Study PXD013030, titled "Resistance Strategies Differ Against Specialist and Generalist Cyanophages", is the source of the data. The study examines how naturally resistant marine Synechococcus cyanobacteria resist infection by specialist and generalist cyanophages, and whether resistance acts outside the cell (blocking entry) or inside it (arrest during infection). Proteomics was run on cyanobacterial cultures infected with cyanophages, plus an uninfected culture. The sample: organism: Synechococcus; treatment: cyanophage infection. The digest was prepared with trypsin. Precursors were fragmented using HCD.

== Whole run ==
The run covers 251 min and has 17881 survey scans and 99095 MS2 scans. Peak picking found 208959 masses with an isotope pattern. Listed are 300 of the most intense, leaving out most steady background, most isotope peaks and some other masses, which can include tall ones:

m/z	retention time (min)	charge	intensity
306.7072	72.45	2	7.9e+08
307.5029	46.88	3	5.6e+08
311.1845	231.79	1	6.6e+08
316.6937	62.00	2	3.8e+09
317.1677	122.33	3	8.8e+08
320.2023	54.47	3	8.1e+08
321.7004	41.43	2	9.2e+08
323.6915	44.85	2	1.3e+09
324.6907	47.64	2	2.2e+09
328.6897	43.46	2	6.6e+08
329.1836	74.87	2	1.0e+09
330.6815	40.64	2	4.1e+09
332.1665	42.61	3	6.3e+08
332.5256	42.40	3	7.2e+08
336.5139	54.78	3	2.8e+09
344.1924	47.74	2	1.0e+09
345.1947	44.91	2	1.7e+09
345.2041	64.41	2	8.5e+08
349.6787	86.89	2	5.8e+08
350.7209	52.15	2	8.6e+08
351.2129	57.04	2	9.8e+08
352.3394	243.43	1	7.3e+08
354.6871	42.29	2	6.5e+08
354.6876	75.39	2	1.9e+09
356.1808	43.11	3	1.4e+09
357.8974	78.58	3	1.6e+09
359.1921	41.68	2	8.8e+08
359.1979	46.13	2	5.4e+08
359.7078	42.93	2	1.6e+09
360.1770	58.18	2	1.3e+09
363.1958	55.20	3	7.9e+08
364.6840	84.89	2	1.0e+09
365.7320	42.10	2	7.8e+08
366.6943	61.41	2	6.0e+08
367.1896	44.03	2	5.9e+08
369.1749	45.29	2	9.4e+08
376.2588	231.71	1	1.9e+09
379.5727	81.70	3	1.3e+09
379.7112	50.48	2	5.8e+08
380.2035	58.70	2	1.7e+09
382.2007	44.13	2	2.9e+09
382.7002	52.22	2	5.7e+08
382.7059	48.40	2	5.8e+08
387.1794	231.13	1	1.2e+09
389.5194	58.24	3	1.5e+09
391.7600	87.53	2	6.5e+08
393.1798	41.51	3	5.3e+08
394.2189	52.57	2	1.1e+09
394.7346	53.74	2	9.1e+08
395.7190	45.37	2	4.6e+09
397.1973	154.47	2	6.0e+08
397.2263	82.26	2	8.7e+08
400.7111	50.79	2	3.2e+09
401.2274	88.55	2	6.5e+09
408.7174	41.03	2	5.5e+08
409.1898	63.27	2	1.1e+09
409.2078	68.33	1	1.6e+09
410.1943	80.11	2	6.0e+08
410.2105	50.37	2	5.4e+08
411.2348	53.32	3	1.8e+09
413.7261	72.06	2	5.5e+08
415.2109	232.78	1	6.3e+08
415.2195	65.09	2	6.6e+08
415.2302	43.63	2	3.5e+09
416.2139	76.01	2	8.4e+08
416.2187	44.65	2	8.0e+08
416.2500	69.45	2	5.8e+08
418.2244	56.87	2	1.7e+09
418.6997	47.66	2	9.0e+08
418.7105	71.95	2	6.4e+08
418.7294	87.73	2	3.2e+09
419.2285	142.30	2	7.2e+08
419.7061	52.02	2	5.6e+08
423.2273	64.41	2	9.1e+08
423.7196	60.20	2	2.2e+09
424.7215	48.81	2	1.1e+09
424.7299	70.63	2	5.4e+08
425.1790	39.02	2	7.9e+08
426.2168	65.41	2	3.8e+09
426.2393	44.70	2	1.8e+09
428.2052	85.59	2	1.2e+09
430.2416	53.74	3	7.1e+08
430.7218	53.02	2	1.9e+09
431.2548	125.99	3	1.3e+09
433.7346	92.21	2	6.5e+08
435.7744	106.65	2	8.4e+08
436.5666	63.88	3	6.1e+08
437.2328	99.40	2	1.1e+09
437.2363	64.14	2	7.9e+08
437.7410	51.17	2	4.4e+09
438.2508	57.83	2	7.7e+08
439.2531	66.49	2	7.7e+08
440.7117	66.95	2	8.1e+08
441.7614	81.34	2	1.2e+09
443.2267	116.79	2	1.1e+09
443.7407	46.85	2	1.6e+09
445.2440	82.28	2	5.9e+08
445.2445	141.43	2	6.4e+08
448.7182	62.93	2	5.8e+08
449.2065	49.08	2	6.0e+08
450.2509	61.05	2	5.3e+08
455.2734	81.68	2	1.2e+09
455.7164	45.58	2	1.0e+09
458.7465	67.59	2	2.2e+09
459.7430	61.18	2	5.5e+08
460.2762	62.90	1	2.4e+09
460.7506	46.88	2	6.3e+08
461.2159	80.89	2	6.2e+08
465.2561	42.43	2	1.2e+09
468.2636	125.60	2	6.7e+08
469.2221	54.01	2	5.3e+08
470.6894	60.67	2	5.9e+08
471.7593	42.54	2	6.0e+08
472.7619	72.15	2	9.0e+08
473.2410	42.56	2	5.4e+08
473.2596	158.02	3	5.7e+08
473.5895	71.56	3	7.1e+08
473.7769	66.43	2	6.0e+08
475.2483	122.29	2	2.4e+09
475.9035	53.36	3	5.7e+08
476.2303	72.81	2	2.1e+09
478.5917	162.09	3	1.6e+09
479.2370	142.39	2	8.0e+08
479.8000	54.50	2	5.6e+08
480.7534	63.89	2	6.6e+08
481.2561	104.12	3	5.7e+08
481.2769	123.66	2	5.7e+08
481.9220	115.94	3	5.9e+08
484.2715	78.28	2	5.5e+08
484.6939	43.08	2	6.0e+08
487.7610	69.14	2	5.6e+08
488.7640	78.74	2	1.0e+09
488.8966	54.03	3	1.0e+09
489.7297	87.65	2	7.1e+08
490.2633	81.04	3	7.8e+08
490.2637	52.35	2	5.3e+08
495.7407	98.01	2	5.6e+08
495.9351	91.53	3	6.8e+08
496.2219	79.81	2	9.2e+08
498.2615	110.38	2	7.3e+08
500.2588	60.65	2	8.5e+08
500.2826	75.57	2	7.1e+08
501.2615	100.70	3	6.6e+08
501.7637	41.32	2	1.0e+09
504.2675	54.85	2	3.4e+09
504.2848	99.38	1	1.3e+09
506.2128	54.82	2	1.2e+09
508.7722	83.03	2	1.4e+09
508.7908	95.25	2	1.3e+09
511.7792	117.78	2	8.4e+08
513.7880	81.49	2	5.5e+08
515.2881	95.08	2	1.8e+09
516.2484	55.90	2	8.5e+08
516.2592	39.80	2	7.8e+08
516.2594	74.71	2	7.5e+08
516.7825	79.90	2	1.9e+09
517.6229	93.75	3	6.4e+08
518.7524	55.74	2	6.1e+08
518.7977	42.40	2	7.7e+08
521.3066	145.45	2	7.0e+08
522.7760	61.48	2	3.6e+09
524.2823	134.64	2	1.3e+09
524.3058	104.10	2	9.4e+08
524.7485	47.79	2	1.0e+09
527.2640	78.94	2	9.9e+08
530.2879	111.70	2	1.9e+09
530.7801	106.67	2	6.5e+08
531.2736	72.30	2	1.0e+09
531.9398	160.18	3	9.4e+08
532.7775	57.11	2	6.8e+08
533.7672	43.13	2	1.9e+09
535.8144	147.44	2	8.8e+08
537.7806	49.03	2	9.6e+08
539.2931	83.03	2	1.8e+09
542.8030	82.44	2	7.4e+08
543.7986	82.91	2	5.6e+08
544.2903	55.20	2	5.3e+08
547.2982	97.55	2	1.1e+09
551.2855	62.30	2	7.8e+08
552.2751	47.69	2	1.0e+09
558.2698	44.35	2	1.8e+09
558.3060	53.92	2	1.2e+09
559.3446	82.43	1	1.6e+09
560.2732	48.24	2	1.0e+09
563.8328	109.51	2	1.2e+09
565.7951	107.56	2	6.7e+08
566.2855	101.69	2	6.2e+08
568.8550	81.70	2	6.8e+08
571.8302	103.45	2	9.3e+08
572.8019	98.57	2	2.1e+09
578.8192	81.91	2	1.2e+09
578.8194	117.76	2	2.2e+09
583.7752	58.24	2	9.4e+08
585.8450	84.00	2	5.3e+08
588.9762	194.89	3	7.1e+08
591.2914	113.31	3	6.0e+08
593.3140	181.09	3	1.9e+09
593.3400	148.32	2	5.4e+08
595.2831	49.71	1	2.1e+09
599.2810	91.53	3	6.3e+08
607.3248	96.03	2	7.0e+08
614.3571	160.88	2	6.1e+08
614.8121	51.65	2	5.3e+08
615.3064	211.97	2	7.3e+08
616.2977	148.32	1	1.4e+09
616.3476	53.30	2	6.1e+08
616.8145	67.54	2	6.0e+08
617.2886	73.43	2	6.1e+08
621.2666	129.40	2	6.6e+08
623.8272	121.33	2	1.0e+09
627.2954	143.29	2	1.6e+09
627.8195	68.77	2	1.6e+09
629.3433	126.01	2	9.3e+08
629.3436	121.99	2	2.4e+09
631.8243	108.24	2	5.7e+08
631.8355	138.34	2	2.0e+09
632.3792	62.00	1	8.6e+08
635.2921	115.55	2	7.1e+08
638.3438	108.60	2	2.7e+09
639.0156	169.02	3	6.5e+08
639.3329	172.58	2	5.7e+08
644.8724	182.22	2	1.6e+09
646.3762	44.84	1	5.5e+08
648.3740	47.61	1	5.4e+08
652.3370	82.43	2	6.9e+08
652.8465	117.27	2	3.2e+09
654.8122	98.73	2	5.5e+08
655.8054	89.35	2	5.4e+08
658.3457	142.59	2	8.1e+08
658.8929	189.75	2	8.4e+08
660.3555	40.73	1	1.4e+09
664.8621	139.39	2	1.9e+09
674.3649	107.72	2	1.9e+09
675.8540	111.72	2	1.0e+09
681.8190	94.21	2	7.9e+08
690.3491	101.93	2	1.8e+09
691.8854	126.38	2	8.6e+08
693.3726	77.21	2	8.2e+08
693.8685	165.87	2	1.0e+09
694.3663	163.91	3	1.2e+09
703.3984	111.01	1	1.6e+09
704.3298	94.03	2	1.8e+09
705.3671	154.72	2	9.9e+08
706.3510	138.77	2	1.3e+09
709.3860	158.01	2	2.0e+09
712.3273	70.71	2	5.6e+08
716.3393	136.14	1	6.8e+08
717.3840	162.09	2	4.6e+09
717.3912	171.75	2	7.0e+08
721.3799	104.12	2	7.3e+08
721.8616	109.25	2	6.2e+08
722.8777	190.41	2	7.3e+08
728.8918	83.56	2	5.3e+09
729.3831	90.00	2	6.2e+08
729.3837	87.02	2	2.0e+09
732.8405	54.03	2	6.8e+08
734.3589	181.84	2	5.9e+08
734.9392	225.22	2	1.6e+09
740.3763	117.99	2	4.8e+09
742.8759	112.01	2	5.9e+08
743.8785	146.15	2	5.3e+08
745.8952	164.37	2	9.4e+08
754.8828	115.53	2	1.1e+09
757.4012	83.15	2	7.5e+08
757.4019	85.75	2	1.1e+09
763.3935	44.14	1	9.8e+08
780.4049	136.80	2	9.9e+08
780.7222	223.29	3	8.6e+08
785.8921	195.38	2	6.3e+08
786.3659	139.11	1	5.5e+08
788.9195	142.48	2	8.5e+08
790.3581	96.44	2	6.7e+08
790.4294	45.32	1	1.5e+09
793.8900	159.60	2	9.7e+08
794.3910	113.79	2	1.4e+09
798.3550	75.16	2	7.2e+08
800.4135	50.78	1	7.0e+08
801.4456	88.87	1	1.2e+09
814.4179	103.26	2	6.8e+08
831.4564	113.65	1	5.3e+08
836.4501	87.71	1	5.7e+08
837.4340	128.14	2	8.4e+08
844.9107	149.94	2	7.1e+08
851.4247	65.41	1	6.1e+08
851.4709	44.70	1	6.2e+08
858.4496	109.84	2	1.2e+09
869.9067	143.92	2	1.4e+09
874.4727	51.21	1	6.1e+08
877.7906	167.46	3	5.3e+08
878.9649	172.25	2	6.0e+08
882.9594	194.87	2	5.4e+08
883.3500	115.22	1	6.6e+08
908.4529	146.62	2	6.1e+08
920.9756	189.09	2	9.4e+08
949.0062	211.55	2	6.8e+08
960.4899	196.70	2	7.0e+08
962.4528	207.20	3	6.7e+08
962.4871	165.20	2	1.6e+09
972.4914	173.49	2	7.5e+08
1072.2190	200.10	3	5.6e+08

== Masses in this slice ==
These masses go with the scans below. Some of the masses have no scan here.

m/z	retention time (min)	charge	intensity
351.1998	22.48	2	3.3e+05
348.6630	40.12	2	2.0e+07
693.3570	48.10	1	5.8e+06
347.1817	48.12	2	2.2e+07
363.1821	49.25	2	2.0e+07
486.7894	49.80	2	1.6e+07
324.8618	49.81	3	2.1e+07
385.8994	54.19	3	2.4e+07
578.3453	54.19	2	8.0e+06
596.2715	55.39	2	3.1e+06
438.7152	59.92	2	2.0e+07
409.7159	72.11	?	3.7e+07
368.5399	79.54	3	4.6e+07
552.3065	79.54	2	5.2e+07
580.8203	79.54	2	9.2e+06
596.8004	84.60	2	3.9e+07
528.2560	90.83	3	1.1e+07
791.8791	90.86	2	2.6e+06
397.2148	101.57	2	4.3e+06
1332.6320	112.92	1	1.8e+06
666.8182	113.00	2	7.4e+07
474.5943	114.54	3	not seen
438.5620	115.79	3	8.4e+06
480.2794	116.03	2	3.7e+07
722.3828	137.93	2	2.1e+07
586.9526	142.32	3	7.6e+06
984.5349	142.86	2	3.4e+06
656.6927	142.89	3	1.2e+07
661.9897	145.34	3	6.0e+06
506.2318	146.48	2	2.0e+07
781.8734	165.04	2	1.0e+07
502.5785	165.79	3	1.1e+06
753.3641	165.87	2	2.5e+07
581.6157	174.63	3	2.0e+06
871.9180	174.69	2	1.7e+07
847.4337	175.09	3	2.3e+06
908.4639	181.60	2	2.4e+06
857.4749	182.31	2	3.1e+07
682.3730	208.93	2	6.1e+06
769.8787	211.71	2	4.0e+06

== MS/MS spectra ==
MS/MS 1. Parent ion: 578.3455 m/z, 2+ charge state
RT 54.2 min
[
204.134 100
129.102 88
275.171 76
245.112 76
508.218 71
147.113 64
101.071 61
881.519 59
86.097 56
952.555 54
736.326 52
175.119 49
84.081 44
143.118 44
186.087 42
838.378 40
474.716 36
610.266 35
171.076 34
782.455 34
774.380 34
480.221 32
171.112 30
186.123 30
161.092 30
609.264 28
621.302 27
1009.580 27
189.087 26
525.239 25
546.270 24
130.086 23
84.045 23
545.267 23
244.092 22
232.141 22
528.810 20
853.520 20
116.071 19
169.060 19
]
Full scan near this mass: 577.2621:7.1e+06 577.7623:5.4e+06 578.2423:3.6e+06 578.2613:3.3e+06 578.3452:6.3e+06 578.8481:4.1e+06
Candidate peptides:
- VAASRPTVVAGK: 0.99
Annotated peaks:
* 84.081 = immonium K-NH3
* 129.102 = y1-H2O
* 130.086 = y1-NH3
* 143.118 = a2
* 147.113 = y1
* 171.112 = b2
* 186.123 = y2-H2O
* 204.134 = y2
* 275.171 = y3
* 528.810 = y11++
* 782.455 = b8
* 853.520 = a9
* 881.519 = b9
* 952.555 = b10
* 1009.580 = b11

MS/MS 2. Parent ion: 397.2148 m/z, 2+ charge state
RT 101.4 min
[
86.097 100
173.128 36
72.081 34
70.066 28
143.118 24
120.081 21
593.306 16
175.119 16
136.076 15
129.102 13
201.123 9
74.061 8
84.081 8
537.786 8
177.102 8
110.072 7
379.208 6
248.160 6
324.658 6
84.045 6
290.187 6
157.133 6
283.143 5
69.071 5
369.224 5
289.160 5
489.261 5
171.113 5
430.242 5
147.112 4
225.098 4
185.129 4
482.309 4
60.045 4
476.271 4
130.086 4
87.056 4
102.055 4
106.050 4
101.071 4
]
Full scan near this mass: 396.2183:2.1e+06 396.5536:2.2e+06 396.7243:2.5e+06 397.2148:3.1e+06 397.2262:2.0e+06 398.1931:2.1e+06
Candidate peptides: no peptide assigned

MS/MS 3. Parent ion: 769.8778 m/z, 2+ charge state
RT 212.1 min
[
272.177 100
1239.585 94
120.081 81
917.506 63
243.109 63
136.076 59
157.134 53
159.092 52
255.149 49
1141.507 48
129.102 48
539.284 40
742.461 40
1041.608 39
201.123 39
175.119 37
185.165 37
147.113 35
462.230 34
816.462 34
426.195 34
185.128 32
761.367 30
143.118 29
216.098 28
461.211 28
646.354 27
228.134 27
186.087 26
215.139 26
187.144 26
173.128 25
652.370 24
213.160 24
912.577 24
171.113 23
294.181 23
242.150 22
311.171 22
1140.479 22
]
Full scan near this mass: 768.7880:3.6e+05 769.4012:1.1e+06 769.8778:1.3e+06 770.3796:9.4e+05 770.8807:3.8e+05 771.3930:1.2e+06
Candidate peptides:
- WLGGMLTNWTTMK: 0.60
- another sequence or form: 0.40
Annotated peaks:
* 129.102 = y1-H2O
* 147.113 = y1
* 159.092 = immonium W
* 228.134 = LGG internal
* 272.177 = a2
* 462.230 = y4-H2O
* 761.367 = prec-NH3++
* 1239.585 = y11

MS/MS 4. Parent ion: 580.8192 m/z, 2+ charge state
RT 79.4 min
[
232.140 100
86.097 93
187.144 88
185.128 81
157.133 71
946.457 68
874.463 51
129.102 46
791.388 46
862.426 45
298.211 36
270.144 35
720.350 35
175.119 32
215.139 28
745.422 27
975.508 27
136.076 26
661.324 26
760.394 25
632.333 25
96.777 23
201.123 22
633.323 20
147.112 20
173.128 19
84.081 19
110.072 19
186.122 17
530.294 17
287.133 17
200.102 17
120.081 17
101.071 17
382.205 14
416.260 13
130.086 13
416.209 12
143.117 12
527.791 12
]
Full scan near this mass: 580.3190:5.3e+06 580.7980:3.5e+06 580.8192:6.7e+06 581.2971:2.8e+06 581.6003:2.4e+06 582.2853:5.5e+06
Candidate peptides:
- TK[Carbamidomethyl]EITDALGR: 0.60
- [Carbamidomethyl]-TKEITDALGR: 0.10
- another sequence or form: 0.30
The doubt is over which residue is modified.
Annotated peaks for the first candidate:
* 86.097 = immonium L/I
* 175.119 = y1
* 232.140 = y2
* 270.144 = b2-NH3
* 416.209 = b3
* 416.260 = y4
* 530.294 = y9++
* 632.333 = y6
* 745.422 = y7
* 874.463 = y8

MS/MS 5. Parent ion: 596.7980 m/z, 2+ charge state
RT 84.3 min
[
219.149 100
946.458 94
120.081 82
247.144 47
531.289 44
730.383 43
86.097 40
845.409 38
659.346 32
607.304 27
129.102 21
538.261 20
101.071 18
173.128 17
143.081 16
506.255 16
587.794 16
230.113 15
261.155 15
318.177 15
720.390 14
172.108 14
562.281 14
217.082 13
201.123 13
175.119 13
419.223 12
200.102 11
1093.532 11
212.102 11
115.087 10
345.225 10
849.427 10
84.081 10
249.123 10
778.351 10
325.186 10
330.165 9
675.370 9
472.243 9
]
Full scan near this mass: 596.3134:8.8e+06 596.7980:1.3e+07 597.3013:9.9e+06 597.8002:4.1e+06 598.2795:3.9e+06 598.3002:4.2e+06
Candidate peptides:
- IGNAQVFNDSK: 0.60
- another sequence or form: 0.40
Annotated peaks:
* 84.081 = immonium K-NH3
* 86.097 = immonium L/I
* 101.071 = immonium Q
* 120.081 = immonium F
* 129.102 = y1-H2O
* 587.794 = prec-H2O++
* 730.383 = b7

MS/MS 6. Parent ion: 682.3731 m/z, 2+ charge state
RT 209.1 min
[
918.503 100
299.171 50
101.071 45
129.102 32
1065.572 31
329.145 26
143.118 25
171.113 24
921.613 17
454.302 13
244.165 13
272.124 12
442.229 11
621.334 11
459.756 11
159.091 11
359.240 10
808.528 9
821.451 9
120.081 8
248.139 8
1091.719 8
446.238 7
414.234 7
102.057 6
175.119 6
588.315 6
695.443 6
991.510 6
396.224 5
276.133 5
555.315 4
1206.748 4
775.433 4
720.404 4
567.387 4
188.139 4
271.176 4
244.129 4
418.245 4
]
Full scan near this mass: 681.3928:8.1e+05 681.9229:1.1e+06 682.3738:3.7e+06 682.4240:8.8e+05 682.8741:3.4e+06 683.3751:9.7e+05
Candidate peptides:
- GLQFPTVFDAIR: 0.99
Annotated peaks:
* 101.071 = immonium Q
* 120.081 = immonium F
* 143.118 = a2
* 171.113 = b2
* 175.119 = y1
* 248.139 = QF-CO internal
* 271.176 = a3
* 276.133 = QF internal
* 299.171 = b3
* 359.240 = y3
* 418.245 = a4
* 446.238 = b4
* 459.756 = y8++
* 588.315 = y10-H2O++
* 621.334 = y5
* 720.404 = y6
* 821.451 = y7
* 918.503 = y8
* 1065.572 = y9

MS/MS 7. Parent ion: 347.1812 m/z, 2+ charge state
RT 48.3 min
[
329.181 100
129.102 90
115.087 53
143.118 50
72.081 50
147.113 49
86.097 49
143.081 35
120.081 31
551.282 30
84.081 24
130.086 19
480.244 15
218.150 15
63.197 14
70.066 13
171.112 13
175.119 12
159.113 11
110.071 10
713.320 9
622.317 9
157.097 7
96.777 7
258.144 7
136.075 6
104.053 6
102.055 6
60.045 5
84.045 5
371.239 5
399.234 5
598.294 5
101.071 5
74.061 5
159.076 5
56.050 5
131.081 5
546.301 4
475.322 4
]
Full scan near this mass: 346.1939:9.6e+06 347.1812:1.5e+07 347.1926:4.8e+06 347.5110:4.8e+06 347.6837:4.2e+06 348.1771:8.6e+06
Candidate peptides:
- AAAGFEK: 0.98
Annotated peaks:
* 84.045 = immonium E-H2O
* 84.081 = immonium K-NH3
* 102.055 = immonium E
* 115.087 = a2
* 120.081 = immonium F
* 129.102 = y1-H2O
* 130.086 = y1-NH3
* 143.081 = b2
* 147.113 = y1
* 258.144 = y2-H2O
* 480.244 = y4
* 551.282 = y5
* 622.317 = y6

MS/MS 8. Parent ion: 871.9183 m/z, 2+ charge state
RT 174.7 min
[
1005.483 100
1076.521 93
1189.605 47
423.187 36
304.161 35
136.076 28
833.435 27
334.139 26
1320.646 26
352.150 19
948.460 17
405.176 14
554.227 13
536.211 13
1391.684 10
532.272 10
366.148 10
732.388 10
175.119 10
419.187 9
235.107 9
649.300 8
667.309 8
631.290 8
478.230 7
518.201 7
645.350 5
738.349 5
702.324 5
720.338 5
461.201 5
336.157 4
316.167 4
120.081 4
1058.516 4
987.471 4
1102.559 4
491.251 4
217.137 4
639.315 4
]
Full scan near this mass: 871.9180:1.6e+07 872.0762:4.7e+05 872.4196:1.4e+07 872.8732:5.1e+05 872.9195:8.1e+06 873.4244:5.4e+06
Candidate peptides:
- STYAMLAGDTSILDER: 0.99
Annotated peaks:
* 136.076 = immonium Y
* 175.119 = y1
* 235.107 = YA internal
* 304.161 = y2
* 316.167 = AML internal
* 334.139 = b3-H2O
* 336.157 = TYA internal
* 352.150 = b3
* 366.148 = YAM internal
* 405.176 = b4-H2O
* 419.187 = y3
* 423.187 = b4
* 532.272 = y4
* 536.211 = b5-H2O
* 554.227 = b5
* 639.315 = a6
* 645.350 = y5
* 649.300 = b6-H2O
* 667.309 = b6
* 720.338 = b7-H2O
* 732.388 = y6
* 738.349 = b7
* 833.435 = y7
* 948.460 = y8
* 987.471 = y9-H2O
* 1005.483 = y9
* 1058.516 = y10-H2O
* 1076.521 = y10
* 1189.605 = y11
* 1320.646 = y12
* 1391.684 = y13

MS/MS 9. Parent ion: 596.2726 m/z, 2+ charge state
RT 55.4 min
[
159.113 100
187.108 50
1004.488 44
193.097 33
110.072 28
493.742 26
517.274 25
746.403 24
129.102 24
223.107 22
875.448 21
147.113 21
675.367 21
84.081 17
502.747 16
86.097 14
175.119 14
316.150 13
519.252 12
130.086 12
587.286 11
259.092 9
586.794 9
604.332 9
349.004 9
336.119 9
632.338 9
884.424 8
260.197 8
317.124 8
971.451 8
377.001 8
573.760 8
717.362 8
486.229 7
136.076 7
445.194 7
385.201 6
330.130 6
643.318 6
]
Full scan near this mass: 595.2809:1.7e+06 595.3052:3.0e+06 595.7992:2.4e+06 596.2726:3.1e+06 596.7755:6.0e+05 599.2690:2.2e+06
Candidate peptides:
- [Carbamidomethyl]-YSDHIEAGSR: 0.70
- another sequence or form: 0.30
Annotated peaks:
* 86.097 = immonium L/I
* 110.072 = immonium H
* 136.076 = immonium Y
* 175.119 = y1
* 193.097 = a1
* 385.201 = y7++
* 486.229 = y9++
* 519.252 = y5
* 632.338 = y6
* 884.424 = y8
* 971.451 = y9

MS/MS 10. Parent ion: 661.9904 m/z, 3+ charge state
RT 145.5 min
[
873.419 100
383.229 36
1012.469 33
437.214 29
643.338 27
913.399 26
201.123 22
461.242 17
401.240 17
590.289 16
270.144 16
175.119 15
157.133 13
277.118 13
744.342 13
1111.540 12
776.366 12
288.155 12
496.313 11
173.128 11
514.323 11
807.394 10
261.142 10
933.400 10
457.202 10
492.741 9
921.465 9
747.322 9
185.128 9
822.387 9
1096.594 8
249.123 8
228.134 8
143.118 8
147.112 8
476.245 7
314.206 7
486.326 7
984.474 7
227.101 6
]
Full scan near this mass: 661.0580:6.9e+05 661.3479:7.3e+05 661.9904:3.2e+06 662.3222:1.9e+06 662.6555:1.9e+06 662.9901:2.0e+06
Candidate peptides:
- AIC[Carbamidomethyl]THLGC[Carbamidomethyl]VVPWNSGANK: 0.90
Annotated peaks:
* 147.112 = y1
* 157.133 = a2
* 185.128 = b2
* 437.214 = y8++
* 457.202 = b8++
* 476.245 = y5
* 590.289 = y6
* 776.366 = y7
* 873.419 = y8
* 913.399 = b8
* 984.474 = a9
* 1012.469 = b9
* 1111.540 = b10

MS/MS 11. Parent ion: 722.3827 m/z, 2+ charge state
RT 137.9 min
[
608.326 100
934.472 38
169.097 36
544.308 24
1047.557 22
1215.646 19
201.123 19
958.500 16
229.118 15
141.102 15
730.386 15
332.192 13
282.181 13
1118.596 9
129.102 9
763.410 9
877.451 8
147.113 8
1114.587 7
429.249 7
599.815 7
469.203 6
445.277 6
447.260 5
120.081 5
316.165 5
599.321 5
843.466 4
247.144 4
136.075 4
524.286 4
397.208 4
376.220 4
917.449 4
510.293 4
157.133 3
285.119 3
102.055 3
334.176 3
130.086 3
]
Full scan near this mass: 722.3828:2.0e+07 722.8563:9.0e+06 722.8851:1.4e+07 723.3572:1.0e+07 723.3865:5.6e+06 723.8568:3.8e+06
Candidate peptides:
- VEPALGNGNFLGQK: 0.99
Annotated peaks:
* 102.055 = immonium E
* 120.081 = immonium F
* 129.102 = y1-H2O
* 130.086 = y1-NH3
* 141.102 = PA-CO internal
* 147.113 = y1
* 169.097 = PA internal
* 201.123 = a2
* 229.118 = b2
* 282.181 = PAL internal
* 332.192 = y3
* 397.208 = b4
* 445.277 = y4
* 510.293 = b5
* 524.286 = y10++
* 599.815 = y12-NH3++
* 608.326 = y12++
* 763.410 = y7
* 877.451 = y8
* 917.449 = y9-NH3
* 934.472 = y9
* 1047.557 = y10
* 1118.596 = y11
* 1215.646 = y12

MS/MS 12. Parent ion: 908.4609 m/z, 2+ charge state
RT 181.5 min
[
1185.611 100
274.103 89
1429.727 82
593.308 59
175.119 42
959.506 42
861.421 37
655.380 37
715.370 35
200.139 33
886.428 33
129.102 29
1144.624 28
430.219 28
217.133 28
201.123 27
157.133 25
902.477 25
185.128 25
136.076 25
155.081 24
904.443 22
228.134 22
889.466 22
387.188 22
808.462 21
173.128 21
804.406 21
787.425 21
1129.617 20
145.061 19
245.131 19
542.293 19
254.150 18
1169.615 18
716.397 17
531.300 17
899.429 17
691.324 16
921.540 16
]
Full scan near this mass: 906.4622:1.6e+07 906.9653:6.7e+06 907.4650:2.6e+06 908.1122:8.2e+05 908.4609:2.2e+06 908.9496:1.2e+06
Candidate peptides:
- SGELPFPAINVNDS[Formyl]VTK: 0.25
- SGELPFPAINVNDSVT[Formyl]K: 0.10
- another sequence or form: 0.65
The doubt is over which residue is modified.
Annotated peaks for the first candidate:
* 129.102 = y1-H2O
* 145.061 = b2
* 274.103 = b3
* 387.188 = b4
* 593.308 = y11++
* 691.324 = y6
* 715.370 = y13++
* 886.428 = y8-H2O
* 904.443 = y8
* 1185.611 = y11
* 1429.727 = y13

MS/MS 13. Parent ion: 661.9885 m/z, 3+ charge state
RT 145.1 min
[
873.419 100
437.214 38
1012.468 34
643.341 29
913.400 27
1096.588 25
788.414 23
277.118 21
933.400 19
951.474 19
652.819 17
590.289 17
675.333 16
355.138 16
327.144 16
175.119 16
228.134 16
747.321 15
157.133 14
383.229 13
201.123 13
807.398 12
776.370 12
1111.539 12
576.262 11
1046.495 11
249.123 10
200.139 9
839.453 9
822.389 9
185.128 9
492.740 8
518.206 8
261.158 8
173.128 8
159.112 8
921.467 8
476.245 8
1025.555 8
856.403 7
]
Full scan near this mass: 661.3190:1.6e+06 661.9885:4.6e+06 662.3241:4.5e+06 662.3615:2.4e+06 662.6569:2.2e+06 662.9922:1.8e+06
The same precursor as scan 10 and at about the same time. Recurring here: that scan's b8, b9, b10, y5, y6, y7, y8 and y8++.
Candidate peptides:
- AIC[Carbamidomethyl]THLGC[Carbamidomethyl]VVPWNSGANK: 0.90
Annotated peaks:
* 157.133 = a2
* 185.128 = b2
* 261.158 = y2
* 327.144 = b3-H2O
* 437.214 = y8++
* 476.245 = y5
* 590.289 = y6
* 776.370 = y7
* 856.403 = y8-NH3
* 873.419 = y8
* 913.400 = b8
* 1012.468 = b9
* 1111.539 = b10

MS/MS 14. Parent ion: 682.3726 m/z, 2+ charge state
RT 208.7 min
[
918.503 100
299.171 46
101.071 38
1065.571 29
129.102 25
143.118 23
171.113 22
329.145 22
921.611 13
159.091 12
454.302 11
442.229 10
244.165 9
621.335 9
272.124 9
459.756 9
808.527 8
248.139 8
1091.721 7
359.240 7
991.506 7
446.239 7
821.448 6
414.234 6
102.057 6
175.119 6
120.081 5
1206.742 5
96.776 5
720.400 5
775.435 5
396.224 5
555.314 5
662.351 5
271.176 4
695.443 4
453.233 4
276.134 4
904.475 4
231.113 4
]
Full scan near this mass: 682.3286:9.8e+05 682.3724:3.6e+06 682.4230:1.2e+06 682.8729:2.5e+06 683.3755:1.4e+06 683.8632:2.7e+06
Same precursor as scan 6 and at about the same time. Recurring here: that scan's y1, y3, y5, y6, y7, y8, y8++ and y9.
Candidate peptides:
- GLQFPTVFDAIR: 0.99
Annotated peaks:
* 101.071 = immonium Q
* 120.081 = immonium F
* 143.118 = a2
* 171.113 = b2
* 175.119 = y1
* 248.139 = QF-CO internal
* 271.176 = a3
* 276.134 = QF internal
* 299.171 = b3
* 359.240 = y3
* 446.239 = b4
* 459.756 = y8++
* 621.335 = y5
* 720.400 = y6
* 821.448 = y7
* 918.503 = y8
* 1065.571 = y9

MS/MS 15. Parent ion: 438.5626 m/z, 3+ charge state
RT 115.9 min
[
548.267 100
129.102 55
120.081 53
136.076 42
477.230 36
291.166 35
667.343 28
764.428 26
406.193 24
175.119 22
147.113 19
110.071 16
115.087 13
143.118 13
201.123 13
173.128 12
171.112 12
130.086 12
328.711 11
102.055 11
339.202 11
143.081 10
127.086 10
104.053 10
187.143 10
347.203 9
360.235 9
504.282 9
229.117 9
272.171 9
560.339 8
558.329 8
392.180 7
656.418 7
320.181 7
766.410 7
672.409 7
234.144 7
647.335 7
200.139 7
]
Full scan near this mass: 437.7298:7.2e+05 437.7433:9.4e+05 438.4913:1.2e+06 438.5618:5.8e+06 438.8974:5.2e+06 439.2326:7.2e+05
Candidate peptides:
- FKLDYVAADGSK: 0.99
Annotated peaks:
* 115.087 = AA-CO internal
* 120.081 = immonium F
* 129.102 = y1-H2O
* 130.086 = y1-NH3
* 136.076 = immonium Y
* 143.081 = AA internal
* 143.118 = VA-CO internal
* 147.113 = y1
* 171.112 = VA internal
* 201.123 = LD-CO internal
* 229.117 = LD internal
* 234.144 = y2
* 291.166 = y3
* 392.180 = LDY internal
* 406.193 = y4
* 477.230 = y5
* 504.282 = b4
* 548.267 = y6
* 647.335 = y7
* 667.343 = b5
* 766.410 = b6

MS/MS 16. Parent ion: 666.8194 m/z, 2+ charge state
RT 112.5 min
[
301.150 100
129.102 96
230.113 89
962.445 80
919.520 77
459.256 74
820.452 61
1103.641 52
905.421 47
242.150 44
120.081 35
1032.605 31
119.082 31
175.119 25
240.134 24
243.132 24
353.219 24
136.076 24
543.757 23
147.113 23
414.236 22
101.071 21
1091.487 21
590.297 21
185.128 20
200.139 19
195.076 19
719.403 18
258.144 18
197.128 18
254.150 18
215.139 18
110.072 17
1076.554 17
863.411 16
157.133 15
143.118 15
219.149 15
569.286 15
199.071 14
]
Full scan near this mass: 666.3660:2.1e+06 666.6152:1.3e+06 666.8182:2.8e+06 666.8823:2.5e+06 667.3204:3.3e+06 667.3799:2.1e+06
Candidate peptides:
- GALEGPSMMPGGTK: 0.90
Annotated peaks:
* 101.071 = a2
* 129.102 = y1-H2O
* 147.113 = y1
* 242.150 = b3
* 459.256 = y5
* 590.297 = y6
* 905.421 = y9
* 962.445 = y10
* 1091.487 = y11

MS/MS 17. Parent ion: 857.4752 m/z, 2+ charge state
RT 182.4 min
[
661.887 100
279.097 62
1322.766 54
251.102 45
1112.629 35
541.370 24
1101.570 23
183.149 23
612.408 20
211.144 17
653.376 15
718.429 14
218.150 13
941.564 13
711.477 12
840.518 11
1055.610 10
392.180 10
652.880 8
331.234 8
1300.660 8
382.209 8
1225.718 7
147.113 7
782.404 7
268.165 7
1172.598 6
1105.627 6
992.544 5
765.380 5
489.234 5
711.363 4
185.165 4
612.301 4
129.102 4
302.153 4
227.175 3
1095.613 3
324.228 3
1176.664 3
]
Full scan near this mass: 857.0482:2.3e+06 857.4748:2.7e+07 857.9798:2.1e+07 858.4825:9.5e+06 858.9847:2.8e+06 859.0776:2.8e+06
Candidate peptides:
- DYLPLGNTEVAPIIAK: 0.99
Annotated peaks:
* 129.102 = y1-H2O
* 147.113 = y1
* 183.149 = LP-CO internal
* 211.144 = LP internal
* 218.150 = y2
* 227.175 = II internal
* 251.102 = a2
* 268.165 = PLG internal
* 279.097 = b2
* 324.228 = LPL internal
* 331.234 = y3
* 382.209 = PLGN internal
* 392.180 = b3
* 489.234 = b4
* 541.370 = y5
* 612.301 = PLGNTE internal
* 612.408 = y6
* 652.880 = y13-H2O++
* 653.376 = y13-NH3++
* 661.887 = y13++
* 711.477 = y7
* 718.429 = y14++
* 840.518 = y8
* 941.564 = y9
* 1055.610 = y10
* 1095.613 = y11-NH3
* 1112.629 = y11
* 1225.718 = y12
* 1322.766 = y13

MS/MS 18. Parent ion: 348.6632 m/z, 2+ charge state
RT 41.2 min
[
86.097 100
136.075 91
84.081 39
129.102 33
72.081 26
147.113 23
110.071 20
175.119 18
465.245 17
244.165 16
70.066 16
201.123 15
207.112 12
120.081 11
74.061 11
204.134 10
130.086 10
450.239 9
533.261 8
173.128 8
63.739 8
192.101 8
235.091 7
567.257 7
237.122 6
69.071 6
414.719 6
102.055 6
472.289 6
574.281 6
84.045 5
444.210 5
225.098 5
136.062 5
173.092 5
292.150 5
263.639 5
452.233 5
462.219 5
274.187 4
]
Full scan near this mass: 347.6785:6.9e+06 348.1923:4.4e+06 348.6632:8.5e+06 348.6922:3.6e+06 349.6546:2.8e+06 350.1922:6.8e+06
Candidate peptides: unknown

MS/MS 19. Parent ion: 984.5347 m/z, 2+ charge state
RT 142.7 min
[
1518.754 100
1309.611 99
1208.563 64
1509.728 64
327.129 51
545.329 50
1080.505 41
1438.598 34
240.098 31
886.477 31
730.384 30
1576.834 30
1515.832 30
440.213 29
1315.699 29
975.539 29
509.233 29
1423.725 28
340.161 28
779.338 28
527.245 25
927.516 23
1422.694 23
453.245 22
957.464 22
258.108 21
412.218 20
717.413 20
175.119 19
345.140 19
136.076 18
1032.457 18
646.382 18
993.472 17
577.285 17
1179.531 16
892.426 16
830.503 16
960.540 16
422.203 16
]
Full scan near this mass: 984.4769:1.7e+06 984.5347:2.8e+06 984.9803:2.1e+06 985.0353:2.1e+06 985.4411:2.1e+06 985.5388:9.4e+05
Candidate peptides:
- NPQLAEEDKILATPTLSK: 0.90
Annotated peaks:
* 340.161 = b3
* 453.245 = b4
* 545.329 = y5
* 646.382 = y6
* 717.413 = y7
* 830.503 = y8
* 927.516 = y17++
* 975.539 = prec-H2O++
* 1423.725 = b13
* 1515.832 = y14

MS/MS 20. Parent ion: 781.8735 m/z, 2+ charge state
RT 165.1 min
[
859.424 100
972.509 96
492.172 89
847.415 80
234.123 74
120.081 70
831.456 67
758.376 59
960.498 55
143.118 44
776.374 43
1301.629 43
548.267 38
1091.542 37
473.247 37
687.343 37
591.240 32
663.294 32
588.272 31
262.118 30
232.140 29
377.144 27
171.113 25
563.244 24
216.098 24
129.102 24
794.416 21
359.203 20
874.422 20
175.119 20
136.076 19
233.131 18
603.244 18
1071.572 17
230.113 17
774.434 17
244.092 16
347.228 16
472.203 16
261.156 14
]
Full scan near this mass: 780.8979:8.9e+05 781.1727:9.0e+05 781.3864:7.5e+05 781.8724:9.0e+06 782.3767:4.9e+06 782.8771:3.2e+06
Candidate peptides:
- [Carbamidomethyl]-GFDDVLTAVDNPSR: 0.65
- another sequence or form: 0.35
Annotated peaks:
* 120.081 = immonium F
* 143.118 = AV-CO internal
* 171.113 = AV internal
* 175.119 = y1
* 234.123 = a2
* 262.118 = b2
* 359.203 = y3
* 377.144 = b3
* 473.247 = y4
* 492.172 = b4
* 563.244 = a5
* 588.272 = y5
* 591.240 = b5
* 687.343 = y6
* 758.376 = y7
* 859.424 = y8
* 972.509 = y9
* 1071.572 = y10
* 1301.629 = y12

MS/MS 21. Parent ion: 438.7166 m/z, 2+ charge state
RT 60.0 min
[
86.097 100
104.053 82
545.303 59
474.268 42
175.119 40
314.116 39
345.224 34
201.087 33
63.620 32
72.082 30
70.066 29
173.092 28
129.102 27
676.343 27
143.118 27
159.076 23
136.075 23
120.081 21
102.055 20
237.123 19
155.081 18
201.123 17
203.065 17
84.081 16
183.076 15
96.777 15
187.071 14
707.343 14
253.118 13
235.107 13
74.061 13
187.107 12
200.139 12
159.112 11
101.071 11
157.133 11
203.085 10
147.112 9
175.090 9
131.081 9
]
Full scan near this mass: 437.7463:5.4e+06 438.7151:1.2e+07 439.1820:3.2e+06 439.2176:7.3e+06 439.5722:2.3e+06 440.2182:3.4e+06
Candidate peptides:
- EAMAEAVR: 0.99
Annotated peaks:
* 72.082 = immonium V
* 102.055 = a1
* 104.053 = immonium M
* 173.092 = a2
* 175.090 = AM-CO internal
* 175.119 = y1
* 183.076 = b2-H2O
* 201.087 = b2
* 203.085 = AM internal
* 314.116 = b3-H2O
* 345.224 = y3
* 474.268 = y4
* 545.303 = y5
* 676.343 = y6

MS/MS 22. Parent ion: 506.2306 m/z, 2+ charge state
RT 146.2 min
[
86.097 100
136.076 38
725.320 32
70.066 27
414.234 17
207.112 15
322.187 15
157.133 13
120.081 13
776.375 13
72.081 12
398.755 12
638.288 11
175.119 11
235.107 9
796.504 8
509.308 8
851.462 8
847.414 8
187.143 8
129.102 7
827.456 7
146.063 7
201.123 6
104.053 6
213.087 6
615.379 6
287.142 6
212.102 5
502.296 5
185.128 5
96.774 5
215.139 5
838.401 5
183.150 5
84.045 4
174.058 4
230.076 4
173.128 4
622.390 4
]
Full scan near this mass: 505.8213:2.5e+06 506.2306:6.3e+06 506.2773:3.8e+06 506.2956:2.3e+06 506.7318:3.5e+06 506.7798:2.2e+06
Candidate peptides:
- [Acetyl]-MISSNDFR: 0.99
Annotated peaks:
* 86.097 = immonium L/I
* 104.053 = immonium M
* 120.081 = immonium F
* 146.063 = a1
* 173.128 = IS-CO internal
* 174.058 = b1
* 175.119 = y1
* 201.123 = IS internal
* 230.076 = ND internal
* 287.142 = b2
* 322.187 = y2
* 638.288 = y5
* 725.320 = y6
* 838.401 = y7

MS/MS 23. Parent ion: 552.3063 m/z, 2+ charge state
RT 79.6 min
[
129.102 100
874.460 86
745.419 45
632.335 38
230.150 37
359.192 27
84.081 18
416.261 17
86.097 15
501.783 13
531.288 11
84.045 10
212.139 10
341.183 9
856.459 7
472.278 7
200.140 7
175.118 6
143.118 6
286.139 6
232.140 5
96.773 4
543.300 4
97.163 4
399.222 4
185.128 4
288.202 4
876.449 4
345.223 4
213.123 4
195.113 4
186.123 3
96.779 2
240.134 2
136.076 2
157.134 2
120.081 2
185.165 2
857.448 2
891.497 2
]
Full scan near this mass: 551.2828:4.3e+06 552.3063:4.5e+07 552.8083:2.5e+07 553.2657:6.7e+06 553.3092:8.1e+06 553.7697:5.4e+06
Candidate peptides:
- TKEITDALGR: 0.99
Annotated peaks:
* 84.045 = immonium E-H2O
* 84.081 = immonium K-NH3
* 86.097 = immonium L/I
* 157.134 = AL-CO internal
* 175.118 = y1
* 185.128 = AL internal
* 212.139 = b2-H2O
* 213.123 = b2-NH3
* 230.150 = b2
* 232.140 = y2
* 341.183 = b3-H2O
* 345.223 = y3
* 359.192 = b3
* 416.261 = y4
* 472.278 = b4
* 501.783 = y9++
* 531.288 = y5
* 543.300 = prec-H2O++
* 632.335 = y6
* 745.419 = y7
* 874.460 = y8

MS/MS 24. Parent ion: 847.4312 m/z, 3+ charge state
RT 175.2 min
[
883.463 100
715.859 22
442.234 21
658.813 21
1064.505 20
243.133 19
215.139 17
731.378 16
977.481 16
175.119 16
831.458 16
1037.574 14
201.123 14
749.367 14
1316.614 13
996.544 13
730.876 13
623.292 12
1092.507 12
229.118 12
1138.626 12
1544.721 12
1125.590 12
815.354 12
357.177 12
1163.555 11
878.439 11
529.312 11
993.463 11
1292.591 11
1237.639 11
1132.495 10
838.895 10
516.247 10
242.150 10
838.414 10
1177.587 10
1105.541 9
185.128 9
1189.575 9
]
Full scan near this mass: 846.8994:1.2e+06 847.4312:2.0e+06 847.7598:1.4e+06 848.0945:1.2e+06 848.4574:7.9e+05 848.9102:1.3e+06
Candidate peptides:
- SELGEEREAMLAVEIPEQPGSLR: 0.90
Annotated peaks:
* 175.119 = y1
* 442.234 = y8++
* 529.312 = y5
* 623.292 = b11++
* 658.813 = b12++
* 883.463 = y8
* 996.544 = y9
* 1125.590 = y10
* 1132.495 = b10
* 1316.614 = b12
* 1544.721 = b14

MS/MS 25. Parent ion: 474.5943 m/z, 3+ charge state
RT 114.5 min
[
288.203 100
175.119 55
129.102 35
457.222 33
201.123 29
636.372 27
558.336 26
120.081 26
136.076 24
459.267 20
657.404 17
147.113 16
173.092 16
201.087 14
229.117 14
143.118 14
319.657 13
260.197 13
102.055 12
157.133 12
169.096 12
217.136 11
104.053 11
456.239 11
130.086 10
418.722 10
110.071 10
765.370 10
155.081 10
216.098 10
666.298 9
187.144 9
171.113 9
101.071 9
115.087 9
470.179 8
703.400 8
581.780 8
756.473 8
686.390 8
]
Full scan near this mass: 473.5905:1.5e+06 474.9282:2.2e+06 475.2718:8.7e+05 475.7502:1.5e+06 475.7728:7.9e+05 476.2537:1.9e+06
Candidate peptides:
- TAHC[Carbamidomethyl]PVVVVNLGR: 0.99
Annotated peaks:
* 110.071 = immonium H
* 155.081 = b2-H2O
* 173.092 = b2
* 175.119 = y1
* 459.267 = y4
* 470.179 = b4
* 558.336 = y5
* 657.404 = y6
* 666.298 = b6
* 756.473 = y7
* 765.370 = b7

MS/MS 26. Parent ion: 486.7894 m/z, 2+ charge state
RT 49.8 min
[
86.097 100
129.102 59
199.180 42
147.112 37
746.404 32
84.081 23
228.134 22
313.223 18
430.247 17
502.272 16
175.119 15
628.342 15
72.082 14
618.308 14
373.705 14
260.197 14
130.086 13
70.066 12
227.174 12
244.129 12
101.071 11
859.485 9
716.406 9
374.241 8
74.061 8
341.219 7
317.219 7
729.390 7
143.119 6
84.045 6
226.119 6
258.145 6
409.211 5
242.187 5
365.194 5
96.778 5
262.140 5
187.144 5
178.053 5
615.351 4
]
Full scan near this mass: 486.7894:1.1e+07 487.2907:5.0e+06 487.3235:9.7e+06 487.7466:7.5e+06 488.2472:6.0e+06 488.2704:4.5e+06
Candidate peptides:
- ILKEDVQK: 0.99
Annotated peaks:
* 72.082 = immonium V
* 84.045 = immonium E-H2O
* 84.081 = immonium K-NH3
* 86.097 = immonium L/I
* 101.071 = immonium Q
* 129.102 = y1-H2O
* 130.086 = y1-NH3
* 147.112 = y1
* 199.180 = a2
* 227.174 = b2
* 228.134 = VQ internal
* 242.187 = LK internal
* 258.145 = y2-NH3
* 365.194 = y6-NH3++
* 373.705 = y6++
* 374.241 = y3
* 430.247 = y7++
* 618.308 = y5
* 746.404 = y6
* 859.485 = y7

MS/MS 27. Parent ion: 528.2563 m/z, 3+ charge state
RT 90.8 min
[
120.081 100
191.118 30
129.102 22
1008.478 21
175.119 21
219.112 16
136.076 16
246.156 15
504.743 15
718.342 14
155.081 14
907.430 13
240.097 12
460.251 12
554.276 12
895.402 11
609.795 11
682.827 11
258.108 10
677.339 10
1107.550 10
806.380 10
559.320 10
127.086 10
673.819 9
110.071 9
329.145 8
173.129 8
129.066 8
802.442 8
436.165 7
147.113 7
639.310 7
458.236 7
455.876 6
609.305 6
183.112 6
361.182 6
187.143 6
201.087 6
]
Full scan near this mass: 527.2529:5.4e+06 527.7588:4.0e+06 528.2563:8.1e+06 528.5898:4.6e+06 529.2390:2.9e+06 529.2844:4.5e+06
Candidate peptides:
- FAEQVTTEEMNKR: 0.99
Annotated peaks:
* 120.081 = immonium F
* 175.119 = y1
* 191.118 = a2
* 201.087 = AE internal
* 219.112 = b2
* 240.097 = EQ-H2O internal
* 258.108 = EQ internal
* 329.145 = AEQ internal
* 504.743 = y8++
* 554.276 = y9++
* 609.305 = y10-H2O++
* 609.795 = y10-NH3++
* 673.819 = y11-H2O++
* 677.339 = y5
* 682.827 = y11++
* 718.342 = y12++
* 806.380 = y6
* 907.430 = y7
* 1008.478 = y8
* 1107.550 = y9

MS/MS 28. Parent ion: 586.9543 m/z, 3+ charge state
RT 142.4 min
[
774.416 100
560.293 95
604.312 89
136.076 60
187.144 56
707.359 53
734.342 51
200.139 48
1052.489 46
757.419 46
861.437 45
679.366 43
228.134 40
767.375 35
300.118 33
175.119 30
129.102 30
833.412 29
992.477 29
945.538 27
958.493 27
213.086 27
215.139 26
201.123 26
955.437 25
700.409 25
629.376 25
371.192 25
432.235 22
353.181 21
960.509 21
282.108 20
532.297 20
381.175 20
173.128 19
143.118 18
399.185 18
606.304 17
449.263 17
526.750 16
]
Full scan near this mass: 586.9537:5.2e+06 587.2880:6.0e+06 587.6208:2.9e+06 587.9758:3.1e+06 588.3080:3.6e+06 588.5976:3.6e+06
Candidate peptides:
- RFQQFPGMYPTMAGK: 0.99
Annotated peaks:
* 129.102 = y1-H2O
* 136.076 = immonium Y
* 432.235 = b3
* 526.750 = y10++
* 532.297 = a4
* 560.293 = b4
* 604.312 = y6
* 679.366 = a5
* 707.359 = b5
* 767.375 = y7
* 861.437 = b7
* 955.437 = y9
* 992.477 = b8
* 1052.489 = y10

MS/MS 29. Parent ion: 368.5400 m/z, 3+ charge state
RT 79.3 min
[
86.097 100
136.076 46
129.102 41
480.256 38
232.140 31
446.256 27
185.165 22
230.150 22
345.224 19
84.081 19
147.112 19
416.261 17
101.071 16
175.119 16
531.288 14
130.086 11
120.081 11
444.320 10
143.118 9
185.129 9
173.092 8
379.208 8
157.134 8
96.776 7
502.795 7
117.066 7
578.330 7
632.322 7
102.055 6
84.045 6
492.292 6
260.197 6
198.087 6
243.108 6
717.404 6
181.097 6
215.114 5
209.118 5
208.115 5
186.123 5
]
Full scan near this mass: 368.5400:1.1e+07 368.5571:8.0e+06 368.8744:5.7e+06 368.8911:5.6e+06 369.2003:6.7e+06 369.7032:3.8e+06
The same neutral mass as scan 23, at another charge and at about the same time. The peaks in common include that scan's b2, y1, y2, y3, y4 and y5.
Candidate peptides:
- TKEITDALGR: 0.99
Annotated peaks:
* 84.045 = immonium E-H2O
* 84.081 = immonium K-NH3
* 86.097 = immonium L/I
* 102.055 = immonium E
* 175.119 = y1
* 215.114 = y2-NH3
* 230.150 = b2
* 232.140 = y2
* 345.224 = y3
* 416.261 = y4
* 531.288 = y5

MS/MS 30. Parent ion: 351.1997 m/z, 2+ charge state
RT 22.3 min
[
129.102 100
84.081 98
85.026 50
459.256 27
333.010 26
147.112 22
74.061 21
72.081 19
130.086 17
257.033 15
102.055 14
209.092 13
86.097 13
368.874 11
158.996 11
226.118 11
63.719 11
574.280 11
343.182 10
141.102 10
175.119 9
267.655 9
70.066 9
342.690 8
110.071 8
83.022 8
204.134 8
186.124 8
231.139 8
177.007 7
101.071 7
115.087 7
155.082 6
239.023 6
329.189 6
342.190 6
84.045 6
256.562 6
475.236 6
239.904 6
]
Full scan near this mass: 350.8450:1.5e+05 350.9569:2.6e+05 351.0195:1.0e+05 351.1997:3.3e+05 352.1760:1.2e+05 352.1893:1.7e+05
Candidate peptides:
- NKPSGAK: 0.70
- another sequence or form: 0.30
Annotated peaks:
* 70.066 = immonium P
* 84.081 = immonium K-NH3
* 129.102 = y1-H2O
* 130.086 = y1-NH3
* 147.112 = y1
* 226.118 = b2-NH3
* 342.190 = prec-H2O++
* 342.690 = prec-NH3++
* 459.256 = y5

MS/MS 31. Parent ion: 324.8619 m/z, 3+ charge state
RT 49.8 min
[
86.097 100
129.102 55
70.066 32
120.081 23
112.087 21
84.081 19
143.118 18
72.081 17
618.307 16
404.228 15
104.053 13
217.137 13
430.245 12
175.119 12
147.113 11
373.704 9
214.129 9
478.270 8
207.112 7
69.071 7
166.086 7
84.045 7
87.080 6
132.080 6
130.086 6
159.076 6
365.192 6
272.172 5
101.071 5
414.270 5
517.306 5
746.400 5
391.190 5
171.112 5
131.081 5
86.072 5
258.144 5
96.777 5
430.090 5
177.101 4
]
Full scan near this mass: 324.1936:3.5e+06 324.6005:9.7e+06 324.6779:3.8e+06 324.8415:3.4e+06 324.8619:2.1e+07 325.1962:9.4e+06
The same neutral mass as scan 26, in a different charge state and at about the same time. Shared peaks include scan 26's y1, y5, y6, y6++ and y7++.
Candidate peptides:
- ILKEDVQK: 0.99
Annotated peaks:
* 72.081 = immonium V
* 84.045 = immonium E-H2O
* 84.081 = immonium K-NH3
* 86.097 = immonium L/I
* 101.071 = immonium Q
* 129.102 = y1-H2O
* 130.086 = y1-NH3
* 147.113 = y1
* 258.144 = y2-NH3
* 365.192 = y6-NH3++
* 373.704 = y6++
* 430.245 = y7++
* 618.307 = y5
* 746.400 = y6

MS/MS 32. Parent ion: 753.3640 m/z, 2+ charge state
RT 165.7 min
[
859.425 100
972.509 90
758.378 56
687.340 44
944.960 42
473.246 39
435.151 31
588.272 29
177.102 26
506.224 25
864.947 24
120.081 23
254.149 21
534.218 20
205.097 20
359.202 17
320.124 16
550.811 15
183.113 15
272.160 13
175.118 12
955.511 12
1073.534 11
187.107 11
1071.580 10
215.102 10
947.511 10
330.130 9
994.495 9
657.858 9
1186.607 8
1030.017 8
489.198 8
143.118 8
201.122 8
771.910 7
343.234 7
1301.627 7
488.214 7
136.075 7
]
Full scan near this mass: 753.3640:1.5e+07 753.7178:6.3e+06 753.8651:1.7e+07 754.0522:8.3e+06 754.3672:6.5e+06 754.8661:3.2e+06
Candidate peptides:
- GFDDVLTAVDNPSR: 0.99
Annotated peaks:
* 120.081 = immonium F
* 175.118 = y1
* 177.102 = a2
* 187.107 = DV-CO internal
* 205.097 = b2
* 215.102 = DV internal
* 254.149 = TAV-H2O internal
* 272.160 = TAV internal
* 320.124 = b3
* 330.130 = DDV internal
* 359.202 = y3
* 435.151 = b4
* 473.246 = y4
* 506.224 = a5
* 534.218 = b5
* 588.272 = y5
* 687.340 = y6
* 758.378 = y7
* 859.425 = y8
* 972.509 = y9
* 1071.580 = y10
* 1186.607 = y11
* 1301.627 = y12

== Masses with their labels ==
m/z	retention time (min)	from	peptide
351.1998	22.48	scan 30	NKPSGAK (uncertain)
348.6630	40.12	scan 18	unlabelled
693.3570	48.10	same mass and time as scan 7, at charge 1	AAAGFEK
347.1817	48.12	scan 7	AAAGFEK
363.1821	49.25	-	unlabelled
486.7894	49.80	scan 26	ILKEDVQK
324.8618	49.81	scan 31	ILKEDVQK
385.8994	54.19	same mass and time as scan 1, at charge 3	VAASRPTVVAGK
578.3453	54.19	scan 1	VAASRPTVVAGK
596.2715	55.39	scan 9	[Carbamidomethyl]-YSDHIEAGSR (uncertain)
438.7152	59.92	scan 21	EAMAEAVR
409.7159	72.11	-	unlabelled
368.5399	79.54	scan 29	TKEITDALGR
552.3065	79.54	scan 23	TKEITDALGR
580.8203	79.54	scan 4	TK[Carbamidomethyl]EITDALGR (uncertain)
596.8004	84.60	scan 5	IGNAQVFNDSK (uncertain)
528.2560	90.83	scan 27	FAEQVTTEEMNKR
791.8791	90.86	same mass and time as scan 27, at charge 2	FAEQVTTEEMNKR
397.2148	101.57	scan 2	unlabelled
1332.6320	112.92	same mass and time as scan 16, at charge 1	GALEGPSMMPGGTK
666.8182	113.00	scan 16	GALEGPSMMPGGTK
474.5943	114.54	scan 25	TAHC[Carbamidomethyl]PVVVVNLGR
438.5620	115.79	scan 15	FKLDYVAADGSK
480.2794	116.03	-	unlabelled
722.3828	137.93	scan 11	VEPALGNGNFLGQK
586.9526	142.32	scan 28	RFQQFPGMYPTMAGK
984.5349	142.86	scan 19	NPQLAEEDKILATPTLSK
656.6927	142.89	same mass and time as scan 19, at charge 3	NPQLAEEDKILATPTLSK
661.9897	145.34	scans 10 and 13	AIC[Carbamidomethyl]THLGC[Carbamidomethyl]VVPWNSGANK
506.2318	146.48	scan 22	[Acetyl]-MISSNDFR
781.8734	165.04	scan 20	[Carbamidomethyl]-GFDDVLTAVDNPSR (uncertain)
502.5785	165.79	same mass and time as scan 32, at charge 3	GFDDVLTAVDNPSR
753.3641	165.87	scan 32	GFDDVLTAVDNPSR
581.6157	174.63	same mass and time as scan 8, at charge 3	STYAMLAGDTSILDER
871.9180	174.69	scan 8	STYAMLAGDTSILDER
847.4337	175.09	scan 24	SELGEEREAMLAVEIPEQPGSLR
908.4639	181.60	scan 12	SGELPFPAINVNDS[Formyl]VTK (only a guess)
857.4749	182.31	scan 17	DYLPLGNTEVAPIIAK
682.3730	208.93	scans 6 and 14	GLQFPTVFDAIR
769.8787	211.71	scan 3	WLGGMLTNWTTMK (uncertain)